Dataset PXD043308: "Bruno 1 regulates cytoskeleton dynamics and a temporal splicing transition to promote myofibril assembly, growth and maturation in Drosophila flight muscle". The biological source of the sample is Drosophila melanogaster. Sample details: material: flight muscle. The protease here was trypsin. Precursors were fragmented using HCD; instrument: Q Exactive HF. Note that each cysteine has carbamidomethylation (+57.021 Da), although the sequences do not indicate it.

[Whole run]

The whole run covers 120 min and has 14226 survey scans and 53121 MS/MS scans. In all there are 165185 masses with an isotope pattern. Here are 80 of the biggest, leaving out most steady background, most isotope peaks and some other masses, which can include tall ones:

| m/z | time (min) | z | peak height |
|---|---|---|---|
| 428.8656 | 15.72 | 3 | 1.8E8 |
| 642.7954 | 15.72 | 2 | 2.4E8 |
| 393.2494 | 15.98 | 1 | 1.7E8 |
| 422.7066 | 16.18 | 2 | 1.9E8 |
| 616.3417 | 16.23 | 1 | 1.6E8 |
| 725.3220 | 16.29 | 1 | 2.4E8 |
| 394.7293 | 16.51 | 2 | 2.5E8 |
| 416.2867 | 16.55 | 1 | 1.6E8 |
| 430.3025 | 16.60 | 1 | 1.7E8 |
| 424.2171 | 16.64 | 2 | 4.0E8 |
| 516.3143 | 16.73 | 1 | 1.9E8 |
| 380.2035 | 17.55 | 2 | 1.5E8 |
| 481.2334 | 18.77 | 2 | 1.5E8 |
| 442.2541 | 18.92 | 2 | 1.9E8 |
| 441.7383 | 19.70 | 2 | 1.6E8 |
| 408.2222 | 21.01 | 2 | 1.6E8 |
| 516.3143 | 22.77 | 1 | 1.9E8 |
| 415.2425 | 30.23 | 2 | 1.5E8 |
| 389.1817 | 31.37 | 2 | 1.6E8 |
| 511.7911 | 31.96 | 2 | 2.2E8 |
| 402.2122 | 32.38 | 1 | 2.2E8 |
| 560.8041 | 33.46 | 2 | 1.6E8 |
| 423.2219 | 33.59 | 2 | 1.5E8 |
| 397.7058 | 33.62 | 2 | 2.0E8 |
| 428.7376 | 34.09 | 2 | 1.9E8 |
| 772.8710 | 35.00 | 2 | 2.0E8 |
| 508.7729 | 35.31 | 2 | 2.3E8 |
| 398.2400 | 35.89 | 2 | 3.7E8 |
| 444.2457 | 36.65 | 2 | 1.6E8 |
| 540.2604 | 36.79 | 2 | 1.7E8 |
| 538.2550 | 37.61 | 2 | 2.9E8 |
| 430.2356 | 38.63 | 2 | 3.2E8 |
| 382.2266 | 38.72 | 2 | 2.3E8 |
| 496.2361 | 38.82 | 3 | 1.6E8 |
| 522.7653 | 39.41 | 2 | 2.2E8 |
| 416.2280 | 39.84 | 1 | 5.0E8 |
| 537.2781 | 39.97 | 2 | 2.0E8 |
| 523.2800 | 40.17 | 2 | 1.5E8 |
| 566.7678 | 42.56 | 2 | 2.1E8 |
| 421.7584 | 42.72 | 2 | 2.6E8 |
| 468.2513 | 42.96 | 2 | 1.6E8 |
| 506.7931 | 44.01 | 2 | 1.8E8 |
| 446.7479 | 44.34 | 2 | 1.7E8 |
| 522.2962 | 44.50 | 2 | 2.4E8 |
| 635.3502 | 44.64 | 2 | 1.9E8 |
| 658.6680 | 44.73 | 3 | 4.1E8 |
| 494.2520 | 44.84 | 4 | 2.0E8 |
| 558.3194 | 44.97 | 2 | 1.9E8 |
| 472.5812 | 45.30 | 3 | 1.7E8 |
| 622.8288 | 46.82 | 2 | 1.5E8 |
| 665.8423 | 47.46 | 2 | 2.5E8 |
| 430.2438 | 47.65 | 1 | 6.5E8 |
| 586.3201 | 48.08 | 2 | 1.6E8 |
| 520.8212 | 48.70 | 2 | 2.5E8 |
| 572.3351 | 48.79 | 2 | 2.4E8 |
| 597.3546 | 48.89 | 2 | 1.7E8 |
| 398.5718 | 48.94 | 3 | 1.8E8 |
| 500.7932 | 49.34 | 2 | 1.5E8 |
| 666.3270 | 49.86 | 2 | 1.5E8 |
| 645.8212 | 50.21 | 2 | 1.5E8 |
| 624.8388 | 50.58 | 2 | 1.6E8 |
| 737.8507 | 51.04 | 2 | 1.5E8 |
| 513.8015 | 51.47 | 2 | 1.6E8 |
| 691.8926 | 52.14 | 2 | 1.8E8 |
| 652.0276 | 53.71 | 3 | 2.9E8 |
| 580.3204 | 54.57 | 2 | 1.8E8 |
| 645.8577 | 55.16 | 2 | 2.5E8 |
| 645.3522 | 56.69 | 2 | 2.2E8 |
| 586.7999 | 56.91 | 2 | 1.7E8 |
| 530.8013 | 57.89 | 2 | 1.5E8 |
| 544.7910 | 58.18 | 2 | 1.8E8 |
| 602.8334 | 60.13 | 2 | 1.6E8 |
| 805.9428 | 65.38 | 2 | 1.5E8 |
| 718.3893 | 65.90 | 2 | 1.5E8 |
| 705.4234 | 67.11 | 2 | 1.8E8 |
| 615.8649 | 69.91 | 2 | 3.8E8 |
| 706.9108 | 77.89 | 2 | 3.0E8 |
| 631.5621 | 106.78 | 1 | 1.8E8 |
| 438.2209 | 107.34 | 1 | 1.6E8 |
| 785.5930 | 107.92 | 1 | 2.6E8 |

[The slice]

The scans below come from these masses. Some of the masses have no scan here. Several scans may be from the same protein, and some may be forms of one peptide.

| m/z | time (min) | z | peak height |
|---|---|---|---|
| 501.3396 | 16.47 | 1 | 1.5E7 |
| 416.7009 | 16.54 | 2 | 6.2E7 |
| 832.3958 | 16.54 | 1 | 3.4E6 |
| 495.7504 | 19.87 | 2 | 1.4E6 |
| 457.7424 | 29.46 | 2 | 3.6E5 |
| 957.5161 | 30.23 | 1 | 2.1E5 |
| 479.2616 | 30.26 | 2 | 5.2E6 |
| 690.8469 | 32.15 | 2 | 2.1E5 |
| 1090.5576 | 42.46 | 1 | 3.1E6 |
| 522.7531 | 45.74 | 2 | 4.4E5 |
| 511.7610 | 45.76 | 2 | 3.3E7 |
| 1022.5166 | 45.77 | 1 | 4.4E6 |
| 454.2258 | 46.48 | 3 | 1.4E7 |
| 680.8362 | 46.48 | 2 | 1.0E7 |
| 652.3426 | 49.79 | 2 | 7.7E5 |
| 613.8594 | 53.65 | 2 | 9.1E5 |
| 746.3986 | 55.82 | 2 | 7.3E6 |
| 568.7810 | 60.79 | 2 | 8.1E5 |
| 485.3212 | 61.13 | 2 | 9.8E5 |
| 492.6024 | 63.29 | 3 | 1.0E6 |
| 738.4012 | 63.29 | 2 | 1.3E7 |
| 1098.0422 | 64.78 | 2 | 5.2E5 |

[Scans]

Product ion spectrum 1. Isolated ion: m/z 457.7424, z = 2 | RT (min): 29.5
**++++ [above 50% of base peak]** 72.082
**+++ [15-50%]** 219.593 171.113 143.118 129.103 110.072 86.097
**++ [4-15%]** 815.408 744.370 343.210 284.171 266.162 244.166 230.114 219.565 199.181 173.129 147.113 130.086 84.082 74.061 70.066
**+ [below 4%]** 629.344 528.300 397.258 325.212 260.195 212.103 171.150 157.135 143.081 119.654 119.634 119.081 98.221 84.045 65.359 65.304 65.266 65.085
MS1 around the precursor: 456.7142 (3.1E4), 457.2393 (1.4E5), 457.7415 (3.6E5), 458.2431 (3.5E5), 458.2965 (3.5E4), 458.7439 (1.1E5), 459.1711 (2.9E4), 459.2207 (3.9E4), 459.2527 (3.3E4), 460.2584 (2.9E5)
Fragment assignments:
y1	147.11
y2	284.17
y3	397.26
y4	528.30
y5	629.34
y6	744.37
y7	815.41
b2	171.11
y1-H2O	129.10
y1-NH3	130.09
y2-H2O	266.16
a2	143.12
V immonium	72.08
T immonium	74.06
K-NH3 immonium	84.08
L/I immonium	86.10
H immonium	110.07
Top hit: VADTMLHK
P(correct): 0.99
Source protein: Z band alternatively spliced PDZ-motif protein 66, isoform E (Zasp66, Q8IQB4)

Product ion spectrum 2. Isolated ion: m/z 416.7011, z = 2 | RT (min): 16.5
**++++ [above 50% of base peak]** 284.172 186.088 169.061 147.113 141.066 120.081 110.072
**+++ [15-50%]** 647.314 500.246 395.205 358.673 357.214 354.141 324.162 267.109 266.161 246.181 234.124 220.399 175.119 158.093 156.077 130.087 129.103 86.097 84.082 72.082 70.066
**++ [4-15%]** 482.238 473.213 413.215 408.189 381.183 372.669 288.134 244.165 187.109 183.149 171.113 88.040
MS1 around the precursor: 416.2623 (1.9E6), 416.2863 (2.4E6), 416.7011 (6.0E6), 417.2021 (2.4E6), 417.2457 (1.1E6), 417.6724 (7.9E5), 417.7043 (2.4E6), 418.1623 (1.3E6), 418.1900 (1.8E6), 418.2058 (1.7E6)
Fragment assignments:
y1	147.11
y2	284.17
y3	413.22
y4	500.25
y5	647.31
y5++	324.16
y6++	381.18
b2	186.09
y1-H2O	129.10
y1-NH3	130.09
y2-H2O	266.16
y3-H2O	395.21
y4-H2O	482.24
y6-NH3++	372.67
b2-NH3	169.06
a2	158.09
precursor-NH3++	408.19
int(EH)	267.11
int(SEH)	354.14
K-NH3 immonium	84.08
H immonium	110.07
F immonium	120.08
Top hit: ANFSEHK
P(correct): 0.99
Source protein: Large ribosomal subunit protein eL6 (RpL6, Q9V9W3)

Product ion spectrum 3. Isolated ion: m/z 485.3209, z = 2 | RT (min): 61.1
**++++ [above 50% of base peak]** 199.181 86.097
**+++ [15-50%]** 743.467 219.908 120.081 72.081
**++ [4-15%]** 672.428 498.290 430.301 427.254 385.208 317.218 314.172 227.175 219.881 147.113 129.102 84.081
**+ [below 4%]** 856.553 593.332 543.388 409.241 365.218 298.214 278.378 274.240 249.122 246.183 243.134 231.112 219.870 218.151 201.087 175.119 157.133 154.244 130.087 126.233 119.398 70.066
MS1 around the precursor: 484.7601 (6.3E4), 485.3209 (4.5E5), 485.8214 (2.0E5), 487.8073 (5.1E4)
Fragment assignments:
y1	147.11
y2	246.18
y3	317.22
y4	430.30
y5	543.39
y6	672.43
y7	743.47
y8	856.55
b2	227.18
b3	298.21
b4	427.25
y1-H2O	129.10
y1-NH3	130.09
b4-H2O	409.24
a2	199.18
int(AE)	201.09
int(EI)	243.13
int(LAE)	314.17
V immonium	72.08
K-NH3 immonium	84.08
L/I immonium	86.10
Top hit: LLAEILAVK
P(correct): 0.99
Source protein: Cytochrome P450 9c1 (Cyp9c1, Q9W130)

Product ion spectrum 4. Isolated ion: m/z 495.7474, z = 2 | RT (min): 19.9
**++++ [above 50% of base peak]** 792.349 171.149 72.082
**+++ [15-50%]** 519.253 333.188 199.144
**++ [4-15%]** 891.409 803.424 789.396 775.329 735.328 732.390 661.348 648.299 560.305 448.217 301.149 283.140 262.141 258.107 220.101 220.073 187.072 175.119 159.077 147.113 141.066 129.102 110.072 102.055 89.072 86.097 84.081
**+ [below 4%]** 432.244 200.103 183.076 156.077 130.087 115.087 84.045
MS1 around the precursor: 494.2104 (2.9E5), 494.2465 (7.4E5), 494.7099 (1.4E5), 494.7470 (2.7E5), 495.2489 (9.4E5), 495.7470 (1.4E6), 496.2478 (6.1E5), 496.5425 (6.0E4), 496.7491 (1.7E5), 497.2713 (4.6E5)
Fragment assignments:
y1	175.12
y3	333.19
y4	448.22
y5	519.25
y6	648.30
y7	735.33
y8	792.35
y9	891.41
b2	199.14
y8-NH3	775.33
a2	171.15
int(TG-H2O)	141.07
int(TG)	159.08
int(AD)	187.07
V immonium	72.08
E-H2O immonium	84.05
E immonium	102.06
Top hit: VVGSEADTGR
P(correct): 0.99
Source protein: Z band alternatively spliced PDZ-motif protein 66, isoform E (Zasp66, Q8IQB4)

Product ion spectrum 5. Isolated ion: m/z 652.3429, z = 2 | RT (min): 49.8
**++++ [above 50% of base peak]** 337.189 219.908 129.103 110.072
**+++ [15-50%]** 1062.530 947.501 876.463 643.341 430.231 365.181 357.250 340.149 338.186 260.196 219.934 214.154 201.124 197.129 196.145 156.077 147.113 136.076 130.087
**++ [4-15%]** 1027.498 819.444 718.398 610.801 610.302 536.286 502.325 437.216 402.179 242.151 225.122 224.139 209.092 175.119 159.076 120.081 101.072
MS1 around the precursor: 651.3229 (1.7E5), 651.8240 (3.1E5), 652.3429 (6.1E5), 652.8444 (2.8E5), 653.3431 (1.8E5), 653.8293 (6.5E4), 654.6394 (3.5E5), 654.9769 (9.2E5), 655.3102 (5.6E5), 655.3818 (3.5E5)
Fragment assignments:
y1	147.11
y2	260.20
y4	502.33
y6	718.40
y7	819.44
y8	876.46
y9	947.50
y10	1062.53
b2	242.15
y1-H2O	129.10
y1-NH3	130.09
b2-H2O	224.14
b2-NH3	225.12
b3-NH3	340.15
a1	101.07
a2	214.15
precursor-H2O++	643.34
Top hit: QLDAGTSELELK
P(correct): 0.99
Source protein: Cytochrome P450 9c1 (Cyp9c1, Q9W130)

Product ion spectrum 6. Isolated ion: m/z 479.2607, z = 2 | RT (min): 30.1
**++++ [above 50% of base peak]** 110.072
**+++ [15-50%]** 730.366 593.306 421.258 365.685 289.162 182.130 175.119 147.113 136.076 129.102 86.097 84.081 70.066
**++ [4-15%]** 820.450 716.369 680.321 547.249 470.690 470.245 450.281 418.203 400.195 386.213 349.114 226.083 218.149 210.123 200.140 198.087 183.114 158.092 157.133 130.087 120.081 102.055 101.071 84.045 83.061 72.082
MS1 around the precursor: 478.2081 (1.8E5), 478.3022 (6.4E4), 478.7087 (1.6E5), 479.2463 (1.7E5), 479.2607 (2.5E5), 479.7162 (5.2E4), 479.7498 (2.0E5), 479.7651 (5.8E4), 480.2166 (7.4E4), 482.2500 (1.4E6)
Fragment assignments:
y1	147.11
y7	820.45
y1-H2O	129.10
y1-NH3	130.09
b6-H2O	680.32
P immonium	70.07
V immonium	72.08
K-NH3 immonium	84.08
L/I immonium	86.10
H immonium	110.07
Y immonium	136.08
Top hit: HPVNSYLK
P(correct): 0.90
Source protein: Large ribosomal subunit protein eL6 (RpL6, Q9V9W3)

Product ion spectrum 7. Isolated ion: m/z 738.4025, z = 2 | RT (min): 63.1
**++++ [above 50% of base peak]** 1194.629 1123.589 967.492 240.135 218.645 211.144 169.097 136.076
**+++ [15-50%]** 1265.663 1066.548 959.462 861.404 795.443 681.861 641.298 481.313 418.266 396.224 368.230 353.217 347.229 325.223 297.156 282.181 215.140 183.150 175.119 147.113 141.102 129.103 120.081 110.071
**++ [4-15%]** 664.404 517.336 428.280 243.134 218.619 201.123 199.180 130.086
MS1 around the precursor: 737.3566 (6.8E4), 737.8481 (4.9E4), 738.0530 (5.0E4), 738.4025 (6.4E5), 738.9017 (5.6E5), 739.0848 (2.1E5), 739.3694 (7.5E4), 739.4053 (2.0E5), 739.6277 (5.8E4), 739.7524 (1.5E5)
Fragment assignments:
y1	147.11
y3	347.23
y4	418.27
y5	517.34
y6	664.40
y7	795.44
y9	967.49
y10	1066.55
y11	1123.59
y12	1194.63
y13	1265.66
y14++	681.86
b2	211.14
b3	282.18
b4	353.22
b10	959.46
y1-H2O	129.10
y1-NH3	130.09
a2	183.15
a4	325.22
int(PA-CO)	141.10
int(PA)	169.10
int(TV)	201.12
int(PAA)	240.14
int(PAAG)	297.16
int(PAAGV)	396.22
F immonium	120.08
Top hit: LPAAGVGDMFVATVK
P(correct): 0.99
Source protein: Large ribosomal subunit protein uL14 (RpL23, P48159)

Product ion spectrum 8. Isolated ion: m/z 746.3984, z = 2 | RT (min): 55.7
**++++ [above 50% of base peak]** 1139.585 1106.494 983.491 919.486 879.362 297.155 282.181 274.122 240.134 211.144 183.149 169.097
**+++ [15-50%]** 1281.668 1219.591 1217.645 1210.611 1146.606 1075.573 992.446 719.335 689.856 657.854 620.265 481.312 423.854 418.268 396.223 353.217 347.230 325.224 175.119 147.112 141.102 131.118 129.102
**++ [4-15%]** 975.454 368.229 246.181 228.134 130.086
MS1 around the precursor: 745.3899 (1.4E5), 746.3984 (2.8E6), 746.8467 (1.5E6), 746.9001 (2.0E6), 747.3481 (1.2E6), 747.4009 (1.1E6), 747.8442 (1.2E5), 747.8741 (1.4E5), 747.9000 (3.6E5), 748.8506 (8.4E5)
Compared with scan 7, the neutral mass is about 15.99 Da heavier. The peaks in common include that scan's b2, b3, b4, y1, y3 and y4. Moved by the same mass: that scan's b10 to 975.45, y9 to 983.49, y11 to 1139.59, y12 to 1210.61, y13 to 1281.67.
Fragment assignments:
y1	147.11
y2	246.18
y3	347.23
y4	418.27
y9	983.49
y11	1139.59
y12	1210.61
y13	1281.67
y14++	689.86
b2	211.14
b3	282.18
b4	353.22
b10	975.45
y1-H2O	129.10
y1-NH3	130.09
y9-CH4SO	919.49
y11-CH4SO	1075.57
y14-CH4SO++	657.85
a2	183.15
a4	325.22
int(AGV)	228.13
int(PAA)	240.13
int(PAAG)	297.16
int(PAAGV)	396.22
Top hit: LPAAGVGDM(+15.99)FVATVK
P(correct): 0.99
Source protein: Large ribosomal subunit protein uL14 (RpL23, P48159)
Probable second peptide in the scan: LCLNICVGESGDR, charge 2, m/z 746.84; its peaks: y1 175.12, b2 274.12, y6 620.27, y7 719.34, y8 879.36, y9 992.45, y10 1106.49

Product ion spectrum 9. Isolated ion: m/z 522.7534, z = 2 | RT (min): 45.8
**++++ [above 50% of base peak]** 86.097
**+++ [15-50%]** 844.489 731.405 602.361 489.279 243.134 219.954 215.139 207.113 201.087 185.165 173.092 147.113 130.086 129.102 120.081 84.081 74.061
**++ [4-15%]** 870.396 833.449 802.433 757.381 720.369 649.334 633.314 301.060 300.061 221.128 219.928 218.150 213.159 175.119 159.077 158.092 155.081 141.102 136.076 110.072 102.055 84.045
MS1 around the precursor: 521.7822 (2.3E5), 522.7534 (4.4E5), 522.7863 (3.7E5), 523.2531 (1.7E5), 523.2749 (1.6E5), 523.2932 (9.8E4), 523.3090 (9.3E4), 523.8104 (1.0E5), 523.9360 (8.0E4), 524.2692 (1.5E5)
Fragment assignments:
y1	147.11
y2	218.15
y7	757.38
b2	159.08
y1-H2O	129.10
y1-NH3	130.09
a1	74.06
E-H2O immonium	84.05
K-NH3 immonium	84.08
L/I immonium	86.10
E immonium	102.06
F immonium	120.08
Top hit: TGEADIFAAK plus a sodium ion in place of a proton (+21.982 Da), site not determined
P(correct): 0.40
Source protein: Large ribosomal subunit protein eL6 (RpL6, Q9V9W3), if the peptide is right

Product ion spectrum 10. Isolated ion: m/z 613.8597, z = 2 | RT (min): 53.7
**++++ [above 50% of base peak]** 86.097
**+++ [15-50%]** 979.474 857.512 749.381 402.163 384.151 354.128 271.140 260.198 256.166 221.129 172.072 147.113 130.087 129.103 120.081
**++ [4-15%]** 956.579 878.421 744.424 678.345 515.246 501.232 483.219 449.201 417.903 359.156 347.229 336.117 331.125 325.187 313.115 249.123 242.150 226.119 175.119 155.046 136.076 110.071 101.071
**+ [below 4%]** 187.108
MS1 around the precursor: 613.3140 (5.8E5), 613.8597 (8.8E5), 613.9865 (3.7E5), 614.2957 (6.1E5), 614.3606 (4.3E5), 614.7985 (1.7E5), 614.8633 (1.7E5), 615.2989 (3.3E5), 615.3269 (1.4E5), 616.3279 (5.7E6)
Fragment assignments:
y1	147.11
y2	260.20
y6	744.42
y7	857.51
y8	956.58
b2	172.07
b3	271.14
y1-H2O	129.10
y1-NH3	130.09
b2-NH3	155.05
int(LQ)	242.15
L/I immonium	86.10
Q immonium	101.07
Top hit: GNVVLQQDLLK
P(correct): 0.99
Source protein: polyribonucleotide nucleotidyltransferase (PNPase, Q5U1D1)

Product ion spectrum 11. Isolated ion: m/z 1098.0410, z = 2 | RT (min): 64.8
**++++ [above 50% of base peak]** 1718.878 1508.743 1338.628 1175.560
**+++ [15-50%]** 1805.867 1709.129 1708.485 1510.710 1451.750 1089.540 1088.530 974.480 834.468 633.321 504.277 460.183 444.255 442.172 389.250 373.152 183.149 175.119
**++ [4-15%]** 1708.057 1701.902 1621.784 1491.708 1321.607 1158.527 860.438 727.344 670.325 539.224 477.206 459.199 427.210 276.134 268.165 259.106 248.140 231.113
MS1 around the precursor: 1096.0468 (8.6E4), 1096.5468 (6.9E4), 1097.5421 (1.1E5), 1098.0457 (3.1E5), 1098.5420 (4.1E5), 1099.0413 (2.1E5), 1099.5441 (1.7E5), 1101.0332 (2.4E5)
Fragment assignments:
y1	175.12
y3	389.25
y4	504.28
y5	633.32
y7	860.44
y8	974.48
y9	1088.53
y10	1175.56
y11	1338.63
y13	1508.74
y15	1718.88
b2	276.13
b4	477.21
y10-NH3	1158.53
y11-NH3	1321.61
y13-NH3	1491.71
b2-NH3	259.11
b3-NH3	373.15
b4-H2O	459.20
b4-NH3	460.18
b6-NH3	670.33
b7-NH3	727.34
a2	248.14
precursor-NH3++	1089.54
int(PIG)	268.17
Top hit: QFNSPIGLYSNNNIEDTIR
P(correct): 0.99
Source protein: Z band alternatively spliced PDZ-motif protein 66, isoform E (Zasp66, Q8IQB4)

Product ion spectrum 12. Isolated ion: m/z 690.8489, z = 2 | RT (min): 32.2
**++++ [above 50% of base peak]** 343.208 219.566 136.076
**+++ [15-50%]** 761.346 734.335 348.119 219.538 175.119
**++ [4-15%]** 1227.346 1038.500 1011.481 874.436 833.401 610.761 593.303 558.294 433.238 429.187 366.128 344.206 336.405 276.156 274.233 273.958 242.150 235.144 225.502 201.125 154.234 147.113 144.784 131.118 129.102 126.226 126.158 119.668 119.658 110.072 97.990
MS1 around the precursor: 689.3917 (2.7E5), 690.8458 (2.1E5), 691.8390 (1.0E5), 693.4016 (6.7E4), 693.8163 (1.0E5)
Fragment assignments:
y1	175.12
y3	343.21
y7	761.35
y8	874.44
y9	1011.48
b2	242.15
b9	1038.50
H immonium	110.07
Top hit: IQQHLSSEDPAR
P(correct): 0.99
Source protein: GH24926p (CG42361-RA, C1C591)

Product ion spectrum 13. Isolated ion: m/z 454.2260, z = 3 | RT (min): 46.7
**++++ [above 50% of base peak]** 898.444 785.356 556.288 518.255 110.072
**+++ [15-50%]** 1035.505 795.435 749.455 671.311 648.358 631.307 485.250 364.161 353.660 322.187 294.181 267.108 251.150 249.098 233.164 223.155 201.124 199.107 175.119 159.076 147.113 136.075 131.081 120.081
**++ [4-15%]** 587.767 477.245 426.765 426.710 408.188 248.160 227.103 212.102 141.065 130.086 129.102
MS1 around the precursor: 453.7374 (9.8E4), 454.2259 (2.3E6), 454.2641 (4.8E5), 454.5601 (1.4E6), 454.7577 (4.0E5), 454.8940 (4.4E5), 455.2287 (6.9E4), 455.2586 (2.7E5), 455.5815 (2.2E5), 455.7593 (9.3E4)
Fragment assignments:
y1	175.12
y2	322.19
y3	485.25
y4	556.29
y5	671.31
y6	785.36
y7	898.44
y8	1035.51
y8++	518.26
y10++	631.31
int(PE-CO)	199.11
int(HL-CO)	223.16
int(PE)	227.10
int(EH-H2O)	249.10
int(HL)	251.15
int(EH)	267.11
int(PEH)	364.16
int(PEHL)	477.25
H immonium	110.07
F immonium	120.08
Y immonium	136.08
Top hit: VPEHLNDAYFR
P(correct): 0.99
Source protein: Large ribosomal subunit protein eL6 (RpL6, Q9V9W3)

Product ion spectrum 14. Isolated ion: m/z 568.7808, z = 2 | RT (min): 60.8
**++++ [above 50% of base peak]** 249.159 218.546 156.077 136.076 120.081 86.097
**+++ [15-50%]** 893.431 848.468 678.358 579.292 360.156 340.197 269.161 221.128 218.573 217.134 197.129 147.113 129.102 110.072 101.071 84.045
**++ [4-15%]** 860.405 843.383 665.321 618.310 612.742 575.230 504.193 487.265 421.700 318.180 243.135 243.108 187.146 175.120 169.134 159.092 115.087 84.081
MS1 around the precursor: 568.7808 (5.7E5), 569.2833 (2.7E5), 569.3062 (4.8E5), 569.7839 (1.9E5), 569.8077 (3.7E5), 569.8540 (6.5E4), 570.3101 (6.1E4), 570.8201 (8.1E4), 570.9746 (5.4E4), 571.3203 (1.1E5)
Fragment assignments:
y1	156.08
y2	269.16
y3	340.20
y4	487.27
y5	618.31
y7	860.41
y7-NH3	843.38
a2	249.16
int(QN)	243.11
Q-NH3 immonium	84.05
L/I immonium	86.10
Q immonium	101.07
H immonium	110.07
F immonium	120.08
Y immonium	136.08
Top hit: YLQNMFALH
P(correct): 0.99
Source protein: Large ribosomal subunit protein eL6 (RpL6, Q9V9W3)

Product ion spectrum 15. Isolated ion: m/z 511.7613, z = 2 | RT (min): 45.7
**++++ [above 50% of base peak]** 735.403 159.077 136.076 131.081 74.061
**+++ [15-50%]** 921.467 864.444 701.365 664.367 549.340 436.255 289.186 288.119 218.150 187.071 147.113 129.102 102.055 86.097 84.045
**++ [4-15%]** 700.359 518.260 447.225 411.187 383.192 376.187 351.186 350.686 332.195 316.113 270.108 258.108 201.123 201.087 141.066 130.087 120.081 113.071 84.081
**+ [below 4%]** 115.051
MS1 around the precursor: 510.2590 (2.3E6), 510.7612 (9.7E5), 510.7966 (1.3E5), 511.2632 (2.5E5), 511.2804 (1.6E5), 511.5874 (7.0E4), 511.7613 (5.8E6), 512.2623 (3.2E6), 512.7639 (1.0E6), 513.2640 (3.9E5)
Fragment assignments:
y1	147.11
y2	218.15
y3	289.19
y4	436.26
y5	549.34
y6	664.37
y7	735.40
y8	864.44
y9	921.47
b2	159.08
b3	288.12
y1-H2O	129.10
y1-NH3	130.09
y2-NH3	201.12
b2-H2O	141.07
b3-H2O	270.11
a1	74.06
a2	131.08
int(GE)	187.07
int(EA)	201.09
int(GEA)	258.11
int(EAD)	316.11
int(IFA)	332.20
int(DIF)	376.19
int(ADIF)	447.23
E-H2O immonium	84.05
K-NH3 immonium	84.08
L/I immonium	86.10
E immonium	102.06
F immonium	120.08
Top hit: TGEADIFAAK
P(correct): 0.99
Source protein: Large ribosomal subunit protein eL6 (RpL6, Q9V9W3)

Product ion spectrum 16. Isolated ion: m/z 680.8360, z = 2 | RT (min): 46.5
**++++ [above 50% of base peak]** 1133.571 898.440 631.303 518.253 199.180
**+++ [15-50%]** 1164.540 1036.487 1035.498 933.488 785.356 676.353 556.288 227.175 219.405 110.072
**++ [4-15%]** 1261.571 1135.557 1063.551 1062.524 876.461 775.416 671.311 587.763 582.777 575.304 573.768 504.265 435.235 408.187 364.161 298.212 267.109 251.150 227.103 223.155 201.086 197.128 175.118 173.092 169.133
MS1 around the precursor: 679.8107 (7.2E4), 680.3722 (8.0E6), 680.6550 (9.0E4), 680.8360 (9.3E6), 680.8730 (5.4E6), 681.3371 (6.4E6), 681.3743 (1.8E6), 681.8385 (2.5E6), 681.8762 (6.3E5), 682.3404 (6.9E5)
The same neutral mass as scan 13, at another charge and at about the same time. Recurring here: scan 13's y1, y4, y5, y6, y7, y8, y8++ and y10++.
Fragment assignments:
y1	175.12
y4	556.29
y5	671.31
y6	785.36
y7	898.44
y8	1035.50
y8++	518.25
y9	1164.54
y9++	582.78
y10++	631.30
b2	197.13
y9-H2O++	573.77
a2	169.13
int(HL-CO)	223.16
int(PE)	227.10
int(HL)	251.15
int(EH)	267.11
int(PEH)	364.16
H immonium	110.07
Top hit: VPEHLNDAYFR
P(correct): 0.99
Source protein: Large ribosomal subunit protein eL6 (RpL6, Q9V9W3)

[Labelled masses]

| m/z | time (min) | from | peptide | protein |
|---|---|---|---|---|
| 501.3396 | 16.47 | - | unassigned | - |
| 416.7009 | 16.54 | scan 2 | ANFSEHK | RpL6 |
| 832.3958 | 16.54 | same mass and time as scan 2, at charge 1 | ANFSEHK | RpL6 |
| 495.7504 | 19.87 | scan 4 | VVGSEADTGR | Zasp66 |
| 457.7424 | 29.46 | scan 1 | VADTMLHK | Zasp66 |
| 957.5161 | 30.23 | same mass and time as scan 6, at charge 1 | HPVNSYLK | RpL6 |
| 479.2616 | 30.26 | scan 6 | HPVNSYLK | RpL6 |
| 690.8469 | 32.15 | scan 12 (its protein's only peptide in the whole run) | IQQHLSSEDPAR | GH24926p (C1C591) (rests on one peptide) |
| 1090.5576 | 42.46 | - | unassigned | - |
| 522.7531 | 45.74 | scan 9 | TGEADIFAAK + a sodium ion in place of a proton (+21.982 Da) (site open) (only a guess) | RpL6, if the peptide is right |
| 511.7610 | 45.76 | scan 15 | TGEADIFAAK | RpL6 |
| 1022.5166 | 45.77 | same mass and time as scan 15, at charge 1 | TGEADIFAAK | RpL6 |
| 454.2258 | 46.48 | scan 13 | VPEHLNDAYFR | RpL6 |
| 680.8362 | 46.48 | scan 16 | VPEHLNDAYFR | RpL6 |
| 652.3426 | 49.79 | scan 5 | QLDAGTSELELK | Cyp9c1 |
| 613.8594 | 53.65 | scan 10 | GNVVLQQDLLK | PNPase |
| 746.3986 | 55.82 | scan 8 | LPAAGVGDM(+15.99)FVATVK | RpL23 |
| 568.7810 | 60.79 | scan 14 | YLQNMFALH | RpL6 |
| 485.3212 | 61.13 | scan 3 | LLAEILAVK | Cyp9c1 |
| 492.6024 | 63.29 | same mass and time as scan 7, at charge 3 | LPAAGVGDMFVATVK | RpL23 |
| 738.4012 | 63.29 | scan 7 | LPAAGVGDMFVATVK | RpL23 |
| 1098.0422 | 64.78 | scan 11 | QFNSPIGLYSNNNIEDTIR | Zasp66 |

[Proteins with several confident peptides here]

- Scans 1, 4 and 11: 3 peptides of Z band alternatively spliced PDZ-motif protein 66, isoform E (Zasp66, Q8IQB4). These scans cover residues 268-285 and 290-308 of its 430 residues.
- Scans 2, 6, 13, 14, 15 and 16: 5 peptides of Large ribosomal subunit protein eL6 (RpL6, Q9V9W3). These scans cover residues 20-27, 101-107, 178-188, 198-207 and 244-252 of its 262 residues. Scan 9 may belong here too.
- Scans 3 and 5: 2 peptides of Cytochrome P450 9c1 (Cyp9c1, Q9W130). These scans cover residues 168-179 and 345-353 of its 522 residues.